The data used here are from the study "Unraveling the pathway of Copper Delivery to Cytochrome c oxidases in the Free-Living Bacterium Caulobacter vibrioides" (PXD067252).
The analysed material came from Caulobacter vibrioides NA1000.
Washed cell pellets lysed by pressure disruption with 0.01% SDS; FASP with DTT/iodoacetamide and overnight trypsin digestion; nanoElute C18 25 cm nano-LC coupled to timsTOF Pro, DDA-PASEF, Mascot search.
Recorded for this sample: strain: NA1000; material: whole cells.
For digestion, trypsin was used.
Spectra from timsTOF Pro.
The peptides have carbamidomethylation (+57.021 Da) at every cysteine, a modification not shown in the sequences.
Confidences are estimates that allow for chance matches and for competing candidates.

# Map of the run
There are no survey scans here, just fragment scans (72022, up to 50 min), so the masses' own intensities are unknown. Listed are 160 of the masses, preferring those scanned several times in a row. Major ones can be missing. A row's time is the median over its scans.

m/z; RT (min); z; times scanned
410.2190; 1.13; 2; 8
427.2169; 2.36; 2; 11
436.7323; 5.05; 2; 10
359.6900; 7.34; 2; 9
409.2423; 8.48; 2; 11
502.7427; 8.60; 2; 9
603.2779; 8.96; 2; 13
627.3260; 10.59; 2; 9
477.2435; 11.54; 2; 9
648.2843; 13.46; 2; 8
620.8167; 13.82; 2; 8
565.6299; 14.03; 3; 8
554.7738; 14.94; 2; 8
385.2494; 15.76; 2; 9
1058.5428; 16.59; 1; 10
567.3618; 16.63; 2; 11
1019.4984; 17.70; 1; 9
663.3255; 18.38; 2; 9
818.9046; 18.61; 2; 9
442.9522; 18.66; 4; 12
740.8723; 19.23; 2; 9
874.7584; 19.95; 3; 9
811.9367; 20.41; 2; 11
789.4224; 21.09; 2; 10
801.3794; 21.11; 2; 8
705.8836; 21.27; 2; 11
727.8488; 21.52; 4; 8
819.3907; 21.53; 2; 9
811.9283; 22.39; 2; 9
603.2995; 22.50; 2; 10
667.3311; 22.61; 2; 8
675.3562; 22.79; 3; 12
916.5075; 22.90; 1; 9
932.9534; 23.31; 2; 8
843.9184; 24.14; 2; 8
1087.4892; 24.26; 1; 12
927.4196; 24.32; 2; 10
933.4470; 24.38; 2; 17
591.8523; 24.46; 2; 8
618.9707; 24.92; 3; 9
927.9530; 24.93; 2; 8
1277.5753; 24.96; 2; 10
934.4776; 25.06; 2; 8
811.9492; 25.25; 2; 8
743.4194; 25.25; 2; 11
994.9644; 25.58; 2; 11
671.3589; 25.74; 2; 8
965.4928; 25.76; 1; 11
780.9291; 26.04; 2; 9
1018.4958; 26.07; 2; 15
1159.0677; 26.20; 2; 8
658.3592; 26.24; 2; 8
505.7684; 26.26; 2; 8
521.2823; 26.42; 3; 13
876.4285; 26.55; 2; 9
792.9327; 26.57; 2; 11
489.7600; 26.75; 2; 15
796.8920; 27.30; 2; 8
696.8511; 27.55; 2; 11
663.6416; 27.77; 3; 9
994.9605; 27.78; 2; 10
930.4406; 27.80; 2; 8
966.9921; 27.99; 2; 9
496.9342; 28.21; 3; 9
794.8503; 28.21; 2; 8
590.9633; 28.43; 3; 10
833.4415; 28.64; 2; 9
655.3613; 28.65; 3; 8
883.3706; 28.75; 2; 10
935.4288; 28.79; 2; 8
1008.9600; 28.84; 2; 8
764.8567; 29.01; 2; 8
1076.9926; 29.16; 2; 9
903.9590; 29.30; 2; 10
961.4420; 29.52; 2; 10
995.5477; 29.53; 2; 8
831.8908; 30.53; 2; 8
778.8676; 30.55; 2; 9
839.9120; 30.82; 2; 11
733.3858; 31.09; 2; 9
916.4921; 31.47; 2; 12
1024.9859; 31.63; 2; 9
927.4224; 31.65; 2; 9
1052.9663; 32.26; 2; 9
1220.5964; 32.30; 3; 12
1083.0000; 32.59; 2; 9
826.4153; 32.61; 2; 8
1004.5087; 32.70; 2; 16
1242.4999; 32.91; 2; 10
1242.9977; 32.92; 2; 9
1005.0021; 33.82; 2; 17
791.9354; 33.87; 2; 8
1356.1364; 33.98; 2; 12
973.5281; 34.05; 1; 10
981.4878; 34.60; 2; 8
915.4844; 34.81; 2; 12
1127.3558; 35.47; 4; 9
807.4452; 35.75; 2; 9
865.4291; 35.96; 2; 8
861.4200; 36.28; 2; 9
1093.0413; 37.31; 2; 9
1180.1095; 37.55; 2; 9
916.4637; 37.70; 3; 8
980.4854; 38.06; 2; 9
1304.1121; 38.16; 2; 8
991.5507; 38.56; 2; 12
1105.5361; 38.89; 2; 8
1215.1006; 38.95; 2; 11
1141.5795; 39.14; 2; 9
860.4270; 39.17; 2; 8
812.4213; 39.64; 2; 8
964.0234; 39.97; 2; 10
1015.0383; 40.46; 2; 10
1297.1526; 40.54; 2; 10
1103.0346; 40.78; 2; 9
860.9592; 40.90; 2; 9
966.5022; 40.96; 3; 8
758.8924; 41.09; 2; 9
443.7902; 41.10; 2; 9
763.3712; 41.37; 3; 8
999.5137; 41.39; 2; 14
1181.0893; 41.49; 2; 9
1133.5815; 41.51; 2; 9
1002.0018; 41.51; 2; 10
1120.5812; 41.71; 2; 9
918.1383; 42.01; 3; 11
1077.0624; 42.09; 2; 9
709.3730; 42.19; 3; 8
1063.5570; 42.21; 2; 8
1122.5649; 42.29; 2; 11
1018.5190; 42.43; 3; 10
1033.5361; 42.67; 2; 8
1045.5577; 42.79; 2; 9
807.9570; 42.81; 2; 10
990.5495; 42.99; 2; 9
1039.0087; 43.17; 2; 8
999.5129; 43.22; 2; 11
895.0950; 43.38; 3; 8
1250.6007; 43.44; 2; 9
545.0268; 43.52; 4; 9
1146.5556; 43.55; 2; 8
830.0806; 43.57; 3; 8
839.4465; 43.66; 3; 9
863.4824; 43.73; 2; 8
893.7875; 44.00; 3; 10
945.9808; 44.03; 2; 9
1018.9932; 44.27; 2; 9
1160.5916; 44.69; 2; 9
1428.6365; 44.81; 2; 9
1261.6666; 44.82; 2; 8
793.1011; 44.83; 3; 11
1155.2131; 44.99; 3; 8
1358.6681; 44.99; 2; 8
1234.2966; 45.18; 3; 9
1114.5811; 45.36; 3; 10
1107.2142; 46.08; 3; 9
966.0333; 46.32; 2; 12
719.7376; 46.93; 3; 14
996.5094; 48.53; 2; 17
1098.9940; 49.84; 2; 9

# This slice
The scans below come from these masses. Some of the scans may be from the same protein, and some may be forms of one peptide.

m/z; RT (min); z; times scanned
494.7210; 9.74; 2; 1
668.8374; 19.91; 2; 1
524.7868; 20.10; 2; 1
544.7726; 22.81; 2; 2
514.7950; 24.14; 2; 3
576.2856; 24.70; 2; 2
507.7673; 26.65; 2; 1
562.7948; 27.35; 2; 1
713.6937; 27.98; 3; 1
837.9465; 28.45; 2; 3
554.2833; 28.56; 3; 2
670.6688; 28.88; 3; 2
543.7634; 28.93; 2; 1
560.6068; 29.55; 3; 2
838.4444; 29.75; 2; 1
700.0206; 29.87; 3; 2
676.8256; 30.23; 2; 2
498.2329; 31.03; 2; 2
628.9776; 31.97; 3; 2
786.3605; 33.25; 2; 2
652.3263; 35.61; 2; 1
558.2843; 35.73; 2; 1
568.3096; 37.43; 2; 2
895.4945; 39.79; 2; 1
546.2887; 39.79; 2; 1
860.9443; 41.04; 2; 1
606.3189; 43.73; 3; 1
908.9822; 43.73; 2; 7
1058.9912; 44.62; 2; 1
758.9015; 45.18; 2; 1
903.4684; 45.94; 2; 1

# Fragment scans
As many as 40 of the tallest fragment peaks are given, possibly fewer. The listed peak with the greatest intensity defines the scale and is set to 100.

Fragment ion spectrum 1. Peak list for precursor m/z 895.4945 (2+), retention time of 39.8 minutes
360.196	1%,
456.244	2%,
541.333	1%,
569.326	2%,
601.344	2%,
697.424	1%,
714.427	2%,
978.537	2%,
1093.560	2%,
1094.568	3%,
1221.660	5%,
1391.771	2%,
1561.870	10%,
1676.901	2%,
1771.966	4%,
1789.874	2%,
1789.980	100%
Interpretation: LDGLGLKDTYLQINAR 99%
Ions assigned: 360.196 is y3, 601.344 is y5, 714.427 is y6, 978.537 is y8, 1093.560 is y9, 1221.660 is y10, 1391.771 is y12, 1561.870 is y14, 1676.901 is y15, 456.244 is b5, 569.326 is b6, 697.424 is b7, 541.333 is a6, 1789.980 is precursor, 1094.568 is y9 isotope

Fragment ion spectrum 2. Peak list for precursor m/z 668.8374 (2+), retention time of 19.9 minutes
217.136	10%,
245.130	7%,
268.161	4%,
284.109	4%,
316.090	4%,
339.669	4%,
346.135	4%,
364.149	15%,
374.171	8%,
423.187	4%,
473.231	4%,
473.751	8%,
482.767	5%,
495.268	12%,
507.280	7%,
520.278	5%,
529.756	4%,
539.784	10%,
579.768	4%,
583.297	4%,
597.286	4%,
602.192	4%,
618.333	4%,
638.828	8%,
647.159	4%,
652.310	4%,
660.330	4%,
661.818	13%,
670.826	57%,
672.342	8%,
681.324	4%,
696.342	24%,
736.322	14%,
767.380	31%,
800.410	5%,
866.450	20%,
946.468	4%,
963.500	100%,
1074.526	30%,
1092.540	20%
Interpretation: MLEPVANSPHGGK 99%
Ions assigned: 495.268 is y5, 696.342 is y7, 767.380 is y8, 866.450 is y9, 963.500 is y10, 1092.540 is y11, 245.130 is b2, 374.171 is b3, 339.669 is y7-H2O++, 946.468 is y10-NH3, 1074.526 is y11-H2O, 529.756 is b10-H2O++, 217.136 is a2, 660.330 is precursor-NH3++

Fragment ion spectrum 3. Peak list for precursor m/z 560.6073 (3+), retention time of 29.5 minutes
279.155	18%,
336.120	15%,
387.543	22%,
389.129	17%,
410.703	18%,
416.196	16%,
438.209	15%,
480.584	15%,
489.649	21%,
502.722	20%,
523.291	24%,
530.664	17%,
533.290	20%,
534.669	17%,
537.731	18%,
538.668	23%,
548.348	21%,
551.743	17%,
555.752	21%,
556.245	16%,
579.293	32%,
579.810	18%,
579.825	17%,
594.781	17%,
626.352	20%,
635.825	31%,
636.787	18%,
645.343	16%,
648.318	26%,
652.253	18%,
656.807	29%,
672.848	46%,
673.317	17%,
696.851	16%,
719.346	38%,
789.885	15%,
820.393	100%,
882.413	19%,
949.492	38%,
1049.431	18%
Interpretation: DGYGEPIKTADGGIMR 90%
Ions assigned: 533.290 is y5, 648.318 is y6, 719.346 is y7, 820.393 is y8, 410.703 is y8++, 579.825 is y11++, 672.848 is y13++, 336.120 is b3, 635.825 is y12-NH3++, 626.352 is PIKTAD internal

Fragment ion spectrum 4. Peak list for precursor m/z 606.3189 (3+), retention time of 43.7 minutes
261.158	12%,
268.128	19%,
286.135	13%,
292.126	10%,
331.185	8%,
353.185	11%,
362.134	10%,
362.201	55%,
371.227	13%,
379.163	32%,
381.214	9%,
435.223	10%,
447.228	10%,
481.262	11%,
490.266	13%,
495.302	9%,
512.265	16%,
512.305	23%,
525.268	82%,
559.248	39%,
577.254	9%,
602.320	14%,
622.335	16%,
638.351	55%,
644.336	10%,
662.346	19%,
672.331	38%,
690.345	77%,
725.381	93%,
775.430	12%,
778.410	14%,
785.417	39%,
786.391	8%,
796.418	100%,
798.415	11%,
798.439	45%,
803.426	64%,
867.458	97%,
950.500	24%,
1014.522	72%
Interpretation: YQSPTILFAASLYTNK 99%
Ions assigned: 261.158 is y2, 362.201 is y3, 525.268 is y4, 638.351 is y5, 725.381 is y6, 796.418 is y7, 867.458 is y8, 1014.522 is y9, 292.126 is b2, 379.163 is b3, 577.254 is b5, 690.345 is b6, 803.426 is b7, 950.500 is b8, 778.410 is y7-H2O, 362.134 is b3-NH3, 559.248 is b5-H2O, 672.331 is b6-H2O, 785.417 is b7-H2O, 786.391 is b7-NH3, 662.346 is a6, 775.430 is a7, 435.223 is ASLY internal

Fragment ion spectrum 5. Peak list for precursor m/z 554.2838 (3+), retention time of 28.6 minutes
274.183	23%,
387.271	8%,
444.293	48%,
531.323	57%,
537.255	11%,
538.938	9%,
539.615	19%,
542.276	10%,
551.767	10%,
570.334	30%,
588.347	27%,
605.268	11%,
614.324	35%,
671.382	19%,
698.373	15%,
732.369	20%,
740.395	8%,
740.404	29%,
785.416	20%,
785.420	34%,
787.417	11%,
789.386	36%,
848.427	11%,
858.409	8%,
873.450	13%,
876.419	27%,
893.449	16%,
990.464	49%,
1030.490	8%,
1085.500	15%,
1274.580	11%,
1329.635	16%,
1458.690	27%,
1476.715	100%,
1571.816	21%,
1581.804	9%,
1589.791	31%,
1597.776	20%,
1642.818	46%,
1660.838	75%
Interpretation: ALFREDGSNT[-18.0106]GSGLVR 90%
Ions assigned: 274.183 is y2, 387.271 is y3, 444.293 is y4, 531.323 is y5, 588.347 is y6, 671.382 is y7, 785.420 is y8, 1329.635 is y13, 1476.715 is y14, 1589.791 is y15, 732.369 is b6, 789.386 is b7, 876.419 is b8, 990.464 is b9, 537.255 is b10++, 1274.580 is b13, 570.334 is y6-H2O, 1458.690 is y14-H2O, 858.409 is b8-H2O, 848.427 is a8, 1660.838 is precursor

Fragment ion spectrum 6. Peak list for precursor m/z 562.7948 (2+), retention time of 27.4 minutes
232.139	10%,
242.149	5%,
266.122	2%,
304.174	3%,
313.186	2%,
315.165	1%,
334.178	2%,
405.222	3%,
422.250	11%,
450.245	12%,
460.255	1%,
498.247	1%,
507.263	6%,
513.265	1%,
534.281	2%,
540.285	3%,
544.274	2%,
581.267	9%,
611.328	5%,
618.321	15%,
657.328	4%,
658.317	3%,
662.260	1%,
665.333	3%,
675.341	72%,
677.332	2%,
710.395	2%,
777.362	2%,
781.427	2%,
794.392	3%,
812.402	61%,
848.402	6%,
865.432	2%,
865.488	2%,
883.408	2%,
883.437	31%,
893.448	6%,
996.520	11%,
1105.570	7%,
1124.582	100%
Interpretation: GALAHGGTLDGR 99%
Ions assigned: 232.139 is y2, 460.255 is y4, 618.321 is y6, 675.341 is y7, 812.402 is y8, 883.437 is y9, 996.520 is y10, 534.281 is y11++, 242.149 is b3, 313.186 is b4, 450.245 is b5, 507.263 is b6, 665.333 is b8, 893.448 is b10, 544.274 is y5-NH3, 657.328 is y7-H2O, 658.317 is y7-NH3, 794.392 is y8-H2O, 865.432 is y9-H2O, 422.250 is a5, 1124.582 is precursor, 266.122 is AHG internal

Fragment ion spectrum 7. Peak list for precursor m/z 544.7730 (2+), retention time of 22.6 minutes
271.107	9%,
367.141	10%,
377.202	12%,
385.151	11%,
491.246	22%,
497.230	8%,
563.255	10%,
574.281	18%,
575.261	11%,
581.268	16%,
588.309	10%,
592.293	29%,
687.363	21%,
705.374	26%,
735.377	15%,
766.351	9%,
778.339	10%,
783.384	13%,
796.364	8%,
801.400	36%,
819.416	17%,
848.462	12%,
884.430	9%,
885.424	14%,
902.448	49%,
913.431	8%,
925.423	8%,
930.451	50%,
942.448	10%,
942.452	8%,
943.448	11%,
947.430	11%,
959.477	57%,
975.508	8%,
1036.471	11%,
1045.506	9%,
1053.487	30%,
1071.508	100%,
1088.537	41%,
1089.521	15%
Interpretation: no peptide assigned

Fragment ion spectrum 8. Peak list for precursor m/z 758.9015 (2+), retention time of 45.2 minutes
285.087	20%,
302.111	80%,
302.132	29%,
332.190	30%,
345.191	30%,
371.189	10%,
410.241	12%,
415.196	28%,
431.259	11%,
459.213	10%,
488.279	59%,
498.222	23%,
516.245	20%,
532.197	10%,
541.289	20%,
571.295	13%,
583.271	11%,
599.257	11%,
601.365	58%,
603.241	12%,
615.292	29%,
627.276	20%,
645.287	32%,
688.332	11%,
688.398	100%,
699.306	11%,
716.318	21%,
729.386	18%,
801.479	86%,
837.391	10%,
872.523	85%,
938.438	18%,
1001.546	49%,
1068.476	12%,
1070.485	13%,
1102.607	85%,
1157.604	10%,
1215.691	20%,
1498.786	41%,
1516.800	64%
Interpretation: WDITEALSLGVNAK 99%
Ions assigned: 332.190 is y3, 431.259 is y4, 488.279 is y5, 601.365 is y6, 688.398 is y7, 801.479 is y8, 872.523 is y9, 1001.546 is y10, 1102.607 is y11, 1215.691 is y12, 302.111 is b2, 415.196 is b3, 516.245 is b4, 645.287 is b5, 716.318 is b6, 627.276 is b5-H2O, 688.332 is a6, 1516.800 is precursor, 302.132 is TEA internal

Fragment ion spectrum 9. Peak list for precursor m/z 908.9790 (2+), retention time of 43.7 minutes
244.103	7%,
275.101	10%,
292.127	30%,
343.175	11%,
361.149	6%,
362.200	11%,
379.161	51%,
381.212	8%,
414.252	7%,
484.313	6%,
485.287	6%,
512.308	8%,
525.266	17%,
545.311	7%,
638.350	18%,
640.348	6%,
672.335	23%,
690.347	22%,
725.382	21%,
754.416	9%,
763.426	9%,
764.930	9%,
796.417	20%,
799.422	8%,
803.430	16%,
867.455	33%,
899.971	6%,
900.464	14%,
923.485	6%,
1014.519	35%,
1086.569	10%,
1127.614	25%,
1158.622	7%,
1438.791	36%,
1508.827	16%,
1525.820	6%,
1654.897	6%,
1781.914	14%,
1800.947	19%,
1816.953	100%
The same neutral mass as scan 4, in a different charge state and at about the same time. Shared peaks include scan 4's b7, y3, y4, y5, y6, y7, y8 and y9.
Interpretation: YQSPTILFAASLYTNK 99%
Ions assigned: 362.200 is y3, 525.266 is y4, 638.350 is y5, 725.382 is y6, 796.417 is y7, 867.455 is y8, 1014.519 is y9, 1127.614 is y10, 1438.791 is y13, 1525.820 is y14, 763.426 is y14++, 292.127 is b2, 379.161 is b3, 690.347 is b6, 803.430 is b7, 754.416 is y14-H2O++, 275.101 is b2-NH3, 361.149 is b3-H2O, 672.335 is b6-H2O, 899.971 is precursor-H2O++, 900.464 is precursor-NH3++, 1816.953 is precursor

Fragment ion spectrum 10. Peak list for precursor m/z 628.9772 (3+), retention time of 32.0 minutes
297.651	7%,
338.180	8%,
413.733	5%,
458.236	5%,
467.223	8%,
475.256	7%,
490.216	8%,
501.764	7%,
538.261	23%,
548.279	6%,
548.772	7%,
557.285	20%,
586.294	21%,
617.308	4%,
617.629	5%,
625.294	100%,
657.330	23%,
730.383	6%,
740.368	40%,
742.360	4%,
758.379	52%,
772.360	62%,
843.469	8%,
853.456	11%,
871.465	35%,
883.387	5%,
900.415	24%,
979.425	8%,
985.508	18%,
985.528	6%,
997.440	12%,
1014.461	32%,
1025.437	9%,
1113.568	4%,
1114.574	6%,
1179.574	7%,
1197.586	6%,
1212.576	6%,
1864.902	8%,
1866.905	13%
Interpretation: DRVSQATLNQFSAEYR 99%
Ions assigned: 338.180 is y2, 467.223 is y3, 538.261 is y4, 625.294 is y5, 772.360 is y6, 900.415 is y7, 1014.461 is y8, 458.236 is b4, 586.294 is b5, 657.330 is b6, 758.379 is b7, 871.465 is b8, 985.508 is b9, 1113.568 is b10, 557.285 is b10++, 883.387 is y7-NH3, 997.440 is y8-NH3, 740.368 is b7-H2O, 853.456 is b8-H2O, 548.279 is b10-H2O++, 548.772 is b10-NH3++, 730.383 is a7, 843.469 is a8, 1114.574 is b10 isotope

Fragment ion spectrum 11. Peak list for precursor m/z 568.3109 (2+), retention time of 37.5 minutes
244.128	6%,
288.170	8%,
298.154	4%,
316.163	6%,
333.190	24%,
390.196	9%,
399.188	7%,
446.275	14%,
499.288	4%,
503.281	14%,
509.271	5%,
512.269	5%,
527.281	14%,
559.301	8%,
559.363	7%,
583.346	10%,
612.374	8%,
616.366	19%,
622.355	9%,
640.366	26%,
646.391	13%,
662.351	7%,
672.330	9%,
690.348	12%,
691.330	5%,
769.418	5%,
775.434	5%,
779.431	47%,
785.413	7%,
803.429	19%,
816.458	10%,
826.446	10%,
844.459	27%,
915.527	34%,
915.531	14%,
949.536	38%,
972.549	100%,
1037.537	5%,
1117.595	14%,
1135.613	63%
Interpretation: YGVT[-18.0106]SSLIWK 50% or YGVTS[-18.0106]SLIWK 35%
Ions assigned under the best match: 333.190 is y2, 446.275 is y3, 559.363 is y4, 646.391 is y5, 816.458 is y7, 915.531 is y8, 972.549 is y9, 690.348 is b7, 803.429 is b8, 316.163 is y2-NH3, 672.330 is b7-H2O, 785.413 is b8-H2O, 662.351 is a7, 775.434 is a8, 559.301 is precursor-H2O++, 1135.613 is precursor

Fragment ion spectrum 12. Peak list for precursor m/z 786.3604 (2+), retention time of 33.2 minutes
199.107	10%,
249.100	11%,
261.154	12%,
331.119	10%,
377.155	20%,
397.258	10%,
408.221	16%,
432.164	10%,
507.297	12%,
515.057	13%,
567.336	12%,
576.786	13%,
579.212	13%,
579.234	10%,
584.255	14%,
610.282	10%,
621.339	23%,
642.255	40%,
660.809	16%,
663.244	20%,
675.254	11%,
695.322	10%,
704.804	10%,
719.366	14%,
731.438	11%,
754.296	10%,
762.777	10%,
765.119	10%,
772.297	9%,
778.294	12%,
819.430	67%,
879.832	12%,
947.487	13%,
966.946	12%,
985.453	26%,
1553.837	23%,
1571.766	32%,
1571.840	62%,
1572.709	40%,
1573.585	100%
Interpretation: FSQDM[+15.9949]QPTNVFGGK 90%
Ions assigned: 261.154 is y3, 408.221 is y4, 819.430 is y8, 947.487 is y9

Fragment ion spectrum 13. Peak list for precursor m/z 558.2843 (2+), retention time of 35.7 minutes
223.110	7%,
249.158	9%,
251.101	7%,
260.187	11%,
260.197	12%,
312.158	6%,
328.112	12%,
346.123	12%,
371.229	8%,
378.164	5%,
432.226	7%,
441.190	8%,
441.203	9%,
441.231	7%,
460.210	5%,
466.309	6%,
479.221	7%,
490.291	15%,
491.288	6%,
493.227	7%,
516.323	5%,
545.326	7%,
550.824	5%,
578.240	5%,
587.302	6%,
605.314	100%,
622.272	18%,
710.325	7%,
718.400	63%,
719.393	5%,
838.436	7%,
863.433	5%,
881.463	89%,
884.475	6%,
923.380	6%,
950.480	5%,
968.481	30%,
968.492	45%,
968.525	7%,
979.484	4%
Interpretation: FSYIDTELK 99%
Ions assigned: 260.197 is y2, 490.291 is y4, 605.314 is y5, 718.400 is y6, 881.463 is y7, 441.231 is y7++, 968.492 is y8, 371.229 is y3-H2O, 587.302 is y5-H2O, 432.226 is y7-H2O++, 950.480 is y8-H2O, 223.110 is SY-CO internal, 251.101 is SY internal, 328.112 is DTE-H2O internal, 346.123 is DTE internal, 493.227 is YIDT internal

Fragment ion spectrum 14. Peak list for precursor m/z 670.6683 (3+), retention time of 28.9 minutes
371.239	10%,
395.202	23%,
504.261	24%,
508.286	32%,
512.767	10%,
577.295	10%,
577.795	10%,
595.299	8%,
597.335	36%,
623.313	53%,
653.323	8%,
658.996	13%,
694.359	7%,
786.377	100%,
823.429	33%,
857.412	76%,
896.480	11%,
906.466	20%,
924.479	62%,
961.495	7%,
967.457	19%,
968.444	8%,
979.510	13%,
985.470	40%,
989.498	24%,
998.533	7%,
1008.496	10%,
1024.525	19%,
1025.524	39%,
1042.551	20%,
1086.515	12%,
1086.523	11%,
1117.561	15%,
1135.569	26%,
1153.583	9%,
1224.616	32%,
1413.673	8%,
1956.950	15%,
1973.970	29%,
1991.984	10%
Interpretation: LTRPEPETTQAYDLGYR 99%
Ions assigned: 395.202 is y3, 508.286 is y4, 623.313 is y5, 786.377 is y6, 857.412 is y7, 985.470 is y8, 1086.523 is y9, 1413.673 is y12, 371.239 is b3, 597.335 is b5, 823.429 is b7, 924.479 is b8, 1025.524 is b9, 1153.583 is b10, 577.295 is b10++, 1224.616 is b11, 967.457 is y8-H2O, 968.444 is y8-NH3, 906.466 is b8-H2O, 1008.496 is b9-NH3, 504.261 is b9-H2O++, 1135.569 is b10-H2O, 896.480 is a8, 577.795 is b10++ isotope

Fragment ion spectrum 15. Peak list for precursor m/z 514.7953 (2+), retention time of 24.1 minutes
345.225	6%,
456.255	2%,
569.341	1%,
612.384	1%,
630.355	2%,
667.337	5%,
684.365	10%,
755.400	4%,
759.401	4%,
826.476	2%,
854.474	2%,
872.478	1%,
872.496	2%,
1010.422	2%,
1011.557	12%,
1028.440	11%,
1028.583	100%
Interpretation: RLEGLDAVR 99%
Ions assigned: 345.225 is y3, 630.355 is y6, 759.401 is y7, 872.478 is y8, 456.255 is b4, 569.341 is b5, 684.365 is b6, 755.400 is b7, 854.474 is b8, 667.337 is b6-NH3, 826.476 is a8, 1028.583 is precursor

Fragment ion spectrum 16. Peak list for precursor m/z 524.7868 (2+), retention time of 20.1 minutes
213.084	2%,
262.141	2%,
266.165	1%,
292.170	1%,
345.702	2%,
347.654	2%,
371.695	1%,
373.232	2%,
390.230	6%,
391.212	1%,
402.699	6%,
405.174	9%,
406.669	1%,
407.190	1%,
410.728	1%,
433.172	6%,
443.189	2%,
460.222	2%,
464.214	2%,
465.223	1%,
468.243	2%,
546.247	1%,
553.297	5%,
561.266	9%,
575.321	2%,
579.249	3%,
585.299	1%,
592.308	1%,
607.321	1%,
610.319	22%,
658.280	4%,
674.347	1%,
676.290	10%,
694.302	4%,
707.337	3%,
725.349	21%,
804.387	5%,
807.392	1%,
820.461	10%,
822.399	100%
Interpretation: not identified

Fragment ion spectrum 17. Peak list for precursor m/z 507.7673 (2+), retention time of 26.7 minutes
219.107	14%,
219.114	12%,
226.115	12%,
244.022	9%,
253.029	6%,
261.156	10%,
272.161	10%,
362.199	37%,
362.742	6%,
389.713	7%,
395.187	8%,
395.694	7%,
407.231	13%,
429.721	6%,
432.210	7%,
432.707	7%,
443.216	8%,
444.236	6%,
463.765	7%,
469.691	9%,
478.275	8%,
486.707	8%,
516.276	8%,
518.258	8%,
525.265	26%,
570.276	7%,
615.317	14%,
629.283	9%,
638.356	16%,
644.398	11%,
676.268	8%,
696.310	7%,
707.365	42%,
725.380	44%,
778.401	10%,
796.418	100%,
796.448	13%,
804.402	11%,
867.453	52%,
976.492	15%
Against scan 4, this peptide measures about 802.41 Da lighter. Recurring here: that scan's y2, y3, y4, y5, y6, y7 and y8.
Interpretation: FAASLYTNK 99%
Ions assigned: 261.156 is y2, 362.199 is y3, 525.265 is y4, 638.356 is y5, 725.380 is y6, 796.418 is y7, 867.453 is y8, 219.114 is b2, 707.365 is y6-H2O, 778.401 is y7-H2O, 389.713 is y7-H2O++, 272.161 is ASL internal

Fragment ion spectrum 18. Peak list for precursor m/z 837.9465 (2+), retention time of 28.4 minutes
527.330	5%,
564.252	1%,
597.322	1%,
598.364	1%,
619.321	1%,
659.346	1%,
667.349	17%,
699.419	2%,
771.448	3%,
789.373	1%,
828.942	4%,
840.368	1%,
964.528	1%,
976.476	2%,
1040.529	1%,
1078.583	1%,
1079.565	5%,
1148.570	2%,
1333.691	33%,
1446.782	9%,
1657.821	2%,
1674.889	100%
Interpretation: VEIPSANGHATAPALAR 90%
Ions assigned: 527.330 is y5, 598.364 is y6, 699.419 is y7, 964.528 is y10, 1078.583 is y11, 1333.691 is y14, 667.349 is y14++, 1446.782 is y15, 597.322 is b6, 976.476 is b10, 1148.570 is b12, 828.942 is precursor-H2O++, 1674.889 is precursor, 564.252 is PSANGH internal

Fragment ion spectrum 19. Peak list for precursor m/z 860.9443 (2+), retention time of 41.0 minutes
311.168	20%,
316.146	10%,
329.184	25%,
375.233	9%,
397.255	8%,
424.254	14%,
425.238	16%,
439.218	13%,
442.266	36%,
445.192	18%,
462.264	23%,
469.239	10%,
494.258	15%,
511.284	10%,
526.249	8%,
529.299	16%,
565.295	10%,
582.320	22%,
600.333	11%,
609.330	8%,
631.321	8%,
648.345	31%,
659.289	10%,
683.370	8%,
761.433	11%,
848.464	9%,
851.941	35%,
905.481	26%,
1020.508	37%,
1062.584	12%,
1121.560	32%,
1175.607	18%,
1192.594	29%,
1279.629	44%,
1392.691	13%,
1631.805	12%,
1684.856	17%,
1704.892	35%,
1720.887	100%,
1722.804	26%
Interpretation: QTVLSATDGSLWSSLR 99%
Ions assigned: 375.233 is y3, 462.264 is y4, 648.345 is y5, 761.433 is y6, 848.464 is y7, 905.481 is y8, 1020.508 is y9, 1121.560 is y10, 1192.594 is y11, 1279.629 is y12, 1392.691 is y13, 329.184 is b3, 442.266 is b4, 529.299 is b5, 600.333 is b6, 631.321 is y5-NH3, 311.168 is b3-H2O, 424.254 is b4-H2O, 425.238 is b4-NH3, 511.284 is b5-H2O, 582.320 is b6-H2O, 683.370 is b7-H2O, 851.941 is precursor-H2O++, 1720.887 is precursor

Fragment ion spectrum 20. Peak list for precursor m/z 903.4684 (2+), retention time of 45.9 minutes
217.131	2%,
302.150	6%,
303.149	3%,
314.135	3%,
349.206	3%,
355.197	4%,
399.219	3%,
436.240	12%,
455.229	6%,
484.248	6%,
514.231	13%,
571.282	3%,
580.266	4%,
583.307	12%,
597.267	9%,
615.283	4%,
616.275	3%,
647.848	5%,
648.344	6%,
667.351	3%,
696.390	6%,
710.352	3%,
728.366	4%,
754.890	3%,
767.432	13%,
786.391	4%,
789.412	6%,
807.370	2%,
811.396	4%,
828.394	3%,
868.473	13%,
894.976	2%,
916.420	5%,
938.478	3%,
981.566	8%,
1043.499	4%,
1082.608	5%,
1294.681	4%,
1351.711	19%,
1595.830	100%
Interpretation: [-17.0265]-QVPFGPDTLTALFSTTK 99%
Ions assigned: 349.206 is y3, 436.240 is y4, 583.307 is y5, 696.390 is y6, 767.432 is y7, 868.473 is y8, 981.566 is y9, 1082.608 is y10, 1294.681 is y12, 647.848 is y12++, 1351.711 is y13, 1595.830 is y15, 455.229 is b4, 667.351 is y13-H2O++, 789.412 is y15-H2O++, 807.370 is b8-H2O, 302.150 is PFG internal, 314.135 is PDT internal, 514.231 is PFGPD internal, 648.344 is y12++ isotope

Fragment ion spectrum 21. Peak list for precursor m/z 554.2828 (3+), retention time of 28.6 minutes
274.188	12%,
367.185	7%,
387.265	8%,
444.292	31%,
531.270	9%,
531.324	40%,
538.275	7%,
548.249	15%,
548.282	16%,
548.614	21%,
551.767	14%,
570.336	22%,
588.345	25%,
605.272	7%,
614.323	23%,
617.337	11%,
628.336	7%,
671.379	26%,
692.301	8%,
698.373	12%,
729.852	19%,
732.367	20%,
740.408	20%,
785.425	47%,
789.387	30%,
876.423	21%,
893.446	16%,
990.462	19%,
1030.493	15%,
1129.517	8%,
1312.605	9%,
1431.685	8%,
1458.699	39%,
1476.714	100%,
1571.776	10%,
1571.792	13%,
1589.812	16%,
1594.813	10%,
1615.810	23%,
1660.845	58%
Interpretation: unassigned

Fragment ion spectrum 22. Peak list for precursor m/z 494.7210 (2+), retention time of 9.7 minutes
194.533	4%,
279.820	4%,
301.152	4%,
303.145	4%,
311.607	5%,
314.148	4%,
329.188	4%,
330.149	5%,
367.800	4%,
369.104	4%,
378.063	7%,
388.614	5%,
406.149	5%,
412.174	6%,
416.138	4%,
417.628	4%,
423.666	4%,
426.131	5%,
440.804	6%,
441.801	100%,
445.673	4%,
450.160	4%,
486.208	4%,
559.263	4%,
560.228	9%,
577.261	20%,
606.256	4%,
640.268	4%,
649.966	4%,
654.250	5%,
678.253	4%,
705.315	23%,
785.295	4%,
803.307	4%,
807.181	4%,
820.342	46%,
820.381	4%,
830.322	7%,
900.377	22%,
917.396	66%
Interpretation: APDQDDTAR 99%
Ions assigned: 577.261 is y5, 705.315 is y6, 820.342 is y7, 917.396 is y8, 329.188 is y3-H2O, 560.228 is y5-NH3, 803.307 is y7-NH3, 900.377 is y8-NH3, 486.208 is precursor-NH3++

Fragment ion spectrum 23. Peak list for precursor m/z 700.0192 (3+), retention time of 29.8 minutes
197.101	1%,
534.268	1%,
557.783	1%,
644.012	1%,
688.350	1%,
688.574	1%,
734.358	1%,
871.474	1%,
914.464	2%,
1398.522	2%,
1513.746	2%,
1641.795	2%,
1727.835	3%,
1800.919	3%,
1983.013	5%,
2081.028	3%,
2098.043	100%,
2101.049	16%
Interpretation: DRVSQATLNQFSAEYRGR 60%
Ions assigned: 1727.835 is y15, 1983.013 is y17, 871.474 is b8, 534.268 is y4-NH3, 734.358 is y6-NH3, 2098.043 is precursor

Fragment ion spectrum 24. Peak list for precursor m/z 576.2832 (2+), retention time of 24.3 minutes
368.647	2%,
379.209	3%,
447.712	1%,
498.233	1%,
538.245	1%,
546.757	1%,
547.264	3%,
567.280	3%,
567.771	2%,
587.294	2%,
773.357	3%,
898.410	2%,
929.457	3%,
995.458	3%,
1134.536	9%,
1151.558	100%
Interpretation: unassigned

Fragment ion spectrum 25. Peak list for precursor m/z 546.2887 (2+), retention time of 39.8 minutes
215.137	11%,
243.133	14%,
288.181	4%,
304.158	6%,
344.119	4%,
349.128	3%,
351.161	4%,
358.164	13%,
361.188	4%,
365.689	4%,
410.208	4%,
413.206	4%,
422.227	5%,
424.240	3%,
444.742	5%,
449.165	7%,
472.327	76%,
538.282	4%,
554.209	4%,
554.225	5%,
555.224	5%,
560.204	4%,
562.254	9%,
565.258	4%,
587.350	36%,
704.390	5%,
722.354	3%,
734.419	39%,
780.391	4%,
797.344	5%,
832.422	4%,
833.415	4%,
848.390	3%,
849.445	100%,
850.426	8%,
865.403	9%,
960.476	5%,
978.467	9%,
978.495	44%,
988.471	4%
Interpretation: LEDFDALLR 99%
Ions assigned: 472.327 is y4, 587.350 is y5, 734.419 is y6, 849.445 is y7, 978.495 is y8, 243.133 is b2, 358.164 is b3, 832.422 is y7-NH3, 960.476 is y8-H2O, 215.137 is a2, 449.165 is DFDA internal

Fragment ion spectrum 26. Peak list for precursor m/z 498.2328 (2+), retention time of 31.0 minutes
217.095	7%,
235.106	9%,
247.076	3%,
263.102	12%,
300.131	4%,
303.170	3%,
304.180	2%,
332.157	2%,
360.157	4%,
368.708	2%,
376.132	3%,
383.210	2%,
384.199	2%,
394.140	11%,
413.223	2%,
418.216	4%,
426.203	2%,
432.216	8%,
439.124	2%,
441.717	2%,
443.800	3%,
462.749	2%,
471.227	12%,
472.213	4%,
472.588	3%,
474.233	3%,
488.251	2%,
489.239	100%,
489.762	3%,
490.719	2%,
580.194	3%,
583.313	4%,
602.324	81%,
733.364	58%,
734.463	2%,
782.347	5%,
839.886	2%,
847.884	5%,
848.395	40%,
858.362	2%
Interpretation: FDRDGETR 65%
Ions assigned: 733.364 is y6, 848.395 is y7, 263.102 is b2, 235.106 is a2

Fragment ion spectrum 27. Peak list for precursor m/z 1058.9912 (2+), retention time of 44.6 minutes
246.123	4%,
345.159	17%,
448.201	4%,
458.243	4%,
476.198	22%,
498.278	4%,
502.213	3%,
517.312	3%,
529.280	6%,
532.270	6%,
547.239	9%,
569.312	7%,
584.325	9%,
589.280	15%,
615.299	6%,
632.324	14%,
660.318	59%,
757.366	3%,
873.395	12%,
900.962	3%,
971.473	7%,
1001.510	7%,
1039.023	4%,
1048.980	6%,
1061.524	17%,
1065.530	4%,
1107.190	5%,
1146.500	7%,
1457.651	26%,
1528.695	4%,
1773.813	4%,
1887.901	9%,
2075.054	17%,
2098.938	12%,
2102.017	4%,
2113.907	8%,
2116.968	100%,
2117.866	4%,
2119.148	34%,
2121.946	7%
Interpretation: CIAMLAPDVSWPDELEDR 90%
Ions assigned: 532.270 is y4, 873.395 is y7, 1146.500 is y9, 1457.651 is y12, 1528.695 is y13, 345.159 is b3, 476.198 is b4, 589.280 is b5, 660.318 is b6, 757.366 is b7, 971.473 is b9, 246.123 is a2, 448.201 is a4, 632.324 is a6, 2116.968 is precursor

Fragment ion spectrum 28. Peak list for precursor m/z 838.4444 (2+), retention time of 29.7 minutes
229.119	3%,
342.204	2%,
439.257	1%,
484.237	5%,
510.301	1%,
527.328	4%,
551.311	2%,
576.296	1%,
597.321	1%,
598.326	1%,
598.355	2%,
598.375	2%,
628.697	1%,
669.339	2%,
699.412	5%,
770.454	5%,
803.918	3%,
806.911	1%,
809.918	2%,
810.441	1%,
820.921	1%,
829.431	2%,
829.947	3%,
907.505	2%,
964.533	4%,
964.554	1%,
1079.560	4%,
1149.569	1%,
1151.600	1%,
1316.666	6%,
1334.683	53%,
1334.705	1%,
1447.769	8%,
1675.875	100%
Against scan 18, the neutral mass is about 1.00 Da heavier. Recurring here: that scan's b6, y5, y6, y7 and y10. Shifted by that mass: scan 18's b12 to 1149.569, y11 to 1079.560, y14 to 1334.683, y15 to 1447.769.
Interpretation: VEIPSAN[+0.9840]GHATAPALAR 99%
Ions assigned: 527.328 is y5, 598.375 is y6, 699.412 is y7, 770.454 is y8, 907.505 is y9, 964.533 is y10, 1079.560 is y11, 1334.683 is y14, 1447.769 is y15, 229.119 is b2, 342.204 is b3, 439.257 is b4, 597.321 is b6, 1149.569 is b12, 510.301 is y5-NH3, 1316.666 is y14-H2O, 829.431 is precursor-H2O++, 1675.875 is precursor

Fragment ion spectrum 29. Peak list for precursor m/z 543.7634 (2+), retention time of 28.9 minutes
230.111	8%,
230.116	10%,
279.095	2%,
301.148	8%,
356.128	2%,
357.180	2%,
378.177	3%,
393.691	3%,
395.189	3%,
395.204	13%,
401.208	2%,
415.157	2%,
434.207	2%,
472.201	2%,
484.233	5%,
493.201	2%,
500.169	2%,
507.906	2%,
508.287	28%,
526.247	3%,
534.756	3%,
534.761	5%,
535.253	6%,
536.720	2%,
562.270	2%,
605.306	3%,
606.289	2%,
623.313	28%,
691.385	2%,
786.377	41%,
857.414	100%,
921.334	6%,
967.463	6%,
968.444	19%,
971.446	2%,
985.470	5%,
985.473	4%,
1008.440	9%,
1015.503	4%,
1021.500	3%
Against scan 14, this peptide measures about 923.47 Da lighter. The peaks in common include that scan's y3, y4, y5, y6, y7 and y8. Shifted by that mass: that scan's b10 to 230.111 (b2 here), b11 to 301.148 (b3 here).
Interpretation: TQAYDLGYR 99%
Ions assigned: 395.204 is y3, 508.287 is y4, 623.313 is y5, 786.377 is y6, 393.691 is y6++, 857.414 is y7, 985.473 is y8, 230.111 is b2, 301.148 is b3, 378.177 is y3-NH3, 605.306 is y5-H2O, 606.289 is y5-NH3, 967.463 is y8-H2O, 968.444 is y8-NH3, 484.233 is y8-H2O++, 534.761 is precursor-H2O++, 535.253 is precursor-NH3++, 279.095 is YD internal

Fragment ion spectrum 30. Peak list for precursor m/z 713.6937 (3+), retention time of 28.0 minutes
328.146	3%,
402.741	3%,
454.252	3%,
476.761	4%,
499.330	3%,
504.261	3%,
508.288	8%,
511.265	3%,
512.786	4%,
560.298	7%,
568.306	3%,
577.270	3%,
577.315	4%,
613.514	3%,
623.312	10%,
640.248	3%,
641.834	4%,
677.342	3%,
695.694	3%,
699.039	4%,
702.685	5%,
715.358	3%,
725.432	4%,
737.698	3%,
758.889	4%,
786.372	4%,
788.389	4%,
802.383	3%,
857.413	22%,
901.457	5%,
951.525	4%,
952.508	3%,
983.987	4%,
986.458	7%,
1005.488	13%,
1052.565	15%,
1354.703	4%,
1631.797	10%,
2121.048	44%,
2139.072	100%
Relative to scan 14, this peptide measures about 129.08 Da heavier. Recurring here: that scan's y4, y5, y6 and y7. Moved by the same mass, divided by the ion's charge: that scan's b10++ to 641.834 (b11++ here).
Interpretation: KLTRPEPETTQ[+0.9840]AYDLGYR 99%
Ions assigned: 508.288 is y4, 623.312 is y5, 786.372 is y6, 857.413 is y7, 986.458 is y8, 499.330 is b4, 725.432 is b6, 951.525 is b8, 1052.565 is b9, 577.315 is b10++, 641.834 is b11++, 677.342 is b12++, 758.889 is b13++, 1631.797 is b14, 901.457 is b16++, 402.741 is b7-H2O++, 568.306 is b10-H2O++, 2139.072 is precursor

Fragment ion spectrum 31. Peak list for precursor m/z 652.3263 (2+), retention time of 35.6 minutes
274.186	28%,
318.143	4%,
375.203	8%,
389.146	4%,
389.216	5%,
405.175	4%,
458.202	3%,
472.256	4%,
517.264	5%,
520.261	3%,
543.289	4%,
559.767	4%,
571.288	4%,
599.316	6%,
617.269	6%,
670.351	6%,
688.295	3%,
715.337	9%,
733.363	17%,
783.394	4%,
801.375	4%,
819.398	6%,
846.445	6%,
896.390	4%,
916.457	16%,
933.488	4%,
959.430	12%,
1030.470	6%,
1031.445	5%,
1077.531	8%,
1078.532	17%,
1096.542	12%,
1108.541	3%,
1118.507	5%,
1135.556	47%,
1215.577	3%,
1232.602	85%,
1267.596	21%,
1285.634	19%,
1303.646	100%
Interpretation: unidentified

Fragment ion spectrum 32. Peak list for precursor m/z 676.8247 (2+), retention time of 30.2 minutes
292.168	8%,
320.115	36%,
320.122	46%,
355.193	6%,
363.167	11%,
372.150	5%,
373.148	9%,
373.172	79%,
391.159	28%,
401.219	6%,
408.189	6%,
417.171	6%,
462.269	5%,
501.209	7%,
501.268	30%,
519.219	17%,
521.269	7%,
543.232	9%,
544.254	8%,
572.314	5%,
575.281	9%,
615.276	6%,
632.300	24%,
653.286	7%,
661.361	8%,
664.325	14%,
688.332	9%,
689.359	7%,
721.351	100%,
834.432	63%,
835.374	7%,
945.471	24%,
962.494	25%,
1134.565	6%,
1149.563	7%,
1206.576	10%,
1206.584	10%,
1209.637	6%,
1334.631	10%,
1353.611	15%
Interpretation: GFDAQLGYKPEQ 99%
Ions assigned: 373.172 is y3, 501.268 is y4, 664.325 is y5, 721.351 is y6, 834.432 is y7, 962.494 is y8, 320.122 is b3, 391.159 is b4, 519.219 is b5, 632.300 is b6, 1206.576 is b11, 945.471 is y8-NH3, 373.148 is b4-H2O, 501.209 is b5-H2O, 615.276 is b6-NH3, 835.374 is b8-NH3, 363.167 is a4, 462.269 is LGYK internal

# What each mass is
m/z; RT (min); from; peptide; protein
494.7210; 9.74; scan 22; APDQDDTAR; MA superfamily peptidase (A0A0H3C5N3)
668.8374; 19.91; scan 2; MLEPVANSPHGGK; MA superfamily peptidase (A0A0H3C5N3)
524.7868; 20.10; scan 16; not assigned; -
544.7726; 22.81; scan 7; not assigned; -
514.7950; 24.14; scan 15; RLEGLDAVR; NTF2 superfamily protein (A0A0H3C7J4)
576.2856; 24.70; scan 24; not assigned; -
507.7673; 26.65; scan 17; FAASLYTNK; TonB-dependent receptor (A0A0H3C4Q2)
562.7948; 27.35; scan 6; GALAHGGTLDGR; Beta-lactamase class C family protein (A0A0H3C4U3)
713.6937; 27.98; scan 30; KLTRPEPETTQ[+0.9840]AYDLGYR; TonB-dependent receptor (A0A0H3C4Q2)
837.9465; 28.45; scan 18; VEIPSANGHATAPALAR; Beta-lactamase class C family protein (A0A0H3C4U3)
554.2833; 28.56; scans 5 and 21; ALFREDGSNT[-18.0106]GSGLVR; TonB-dependent receptor (A0A0H3C4Q2)
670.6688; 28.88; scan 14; LTRPEPETTQAYDLGYR; TonB-dependent receptor (A0A0H3C4Q2)
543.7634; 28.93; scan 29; TQAYDLGYR; TonB-dependent receptor (A0A0H3C4Q2)
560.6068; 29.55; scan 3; DGYGEPIKTADGGIMR; TonB-dependent receptor (A0A0H3C4Q2)
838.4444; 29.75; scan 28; VEIPSAN[+0.9840]GHATAPALAR; Beta-lactamase class C family protein (A0A0H3C4U3)
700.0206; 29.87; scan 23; DRVSQATLNQFSAEYRGR (uncertain); TonB-dependent receptor (A0A0H3C4Q2), if the peptide is right
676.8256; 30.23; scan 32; GFDAQLGYKPEQ; TonB-dependent receptor (A0A0H3C4Q2)
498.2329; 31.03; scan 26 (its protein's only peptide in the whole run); FDRDGETR (uncertain); Phosphatidylinositol kinase (A0A258CUM2), if the peptide is right (rests on one peptide)
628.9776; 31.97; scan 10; DRVSQATLNQFSAEYR; TonB-dependent receptor (A0A0H3C4Q2)
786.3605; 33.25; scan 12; FSQDM[+15.9949]QPTNVFGGK; TonB-dependent receptor (A0A0H3C4Q2)
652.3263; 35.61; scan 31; not assigned; -
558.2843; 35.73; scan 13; FSYIDTELK; TonB-dependent receptor (A0A0H3C4Q2)
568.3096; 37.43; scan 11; YGVT[-18.0106]SSLIWK (site uncertain); TonB-dependent receptor (A0A0H3C4Q2)
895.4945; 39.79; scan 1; LDGLGLKDTYLQINAR; TonB-dependent receptor (A0A0H3C4Q2)
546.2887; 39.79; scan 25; LEDFDALLR; MA superfamily peptidase (A0A0H3C5N3)
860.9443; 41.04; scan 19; QTVLSATDGSLWSSLR; NTF2 superfamily protein (A0A0H3C7J4)
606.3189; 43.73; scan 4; YQSPTILFAASLYTNK; TonB-dependent receptor (A0A0H3C4Q2)
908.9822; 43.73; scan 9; YQSPTILFAASLYTNK; TonB-dependent receptor (A0A0H3C4Q2)
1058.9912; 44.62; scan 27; CIAMLAPDVSWPDELEDR; NTF2 superfamily protein (A0A0H3C7J4)
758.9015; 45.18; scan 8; WDITEALSLGVNAK; TonB-dependent receptor (A0A0H3C4Q2)
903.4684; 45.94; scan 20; [-17.0265]-QVPFGPDTLTALFSTTK; Beta-lactamase class C family protein (A0A0H3C4U3)

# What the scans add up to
- Scans 1, 3, 4, 5, 8, 9, 10, 11, 12, 13, 14, 17, 29, 30 and 32: 14 peptides of TonB-dependent receptor (CCNA_00210, A0A0H3C4Q2). These scans cover residues 341-356, 389-398, 425-454, 457-472, 588-621, 649-660, 668-676, 709-722 and 751-766 of its 803 residues. Scan 23 may belong here too.
- Scans 2, 22 and 25: 3 peptides of MA superfamily peptidase (CCNA_01121, A0A0H3C5N3). These scans cover residues 60-68, 74-82 and 471-483 of its 504 residues.
- Scans 6, 18, 20 and 28: 3 peptides of Beta-lactamase class C family protein (CCNA_00255, A0A0H3C4U3). These scans cover residues 55-71, 247-263 and 266-277 of its 374 residues.
- Scans 15, 19 and 27: 3 peptides of NTF2 superfamily protein (CCNA_01267, A0A0H3C7J4). These scans cover residues 25-51 and 84-99 of its 245 residues.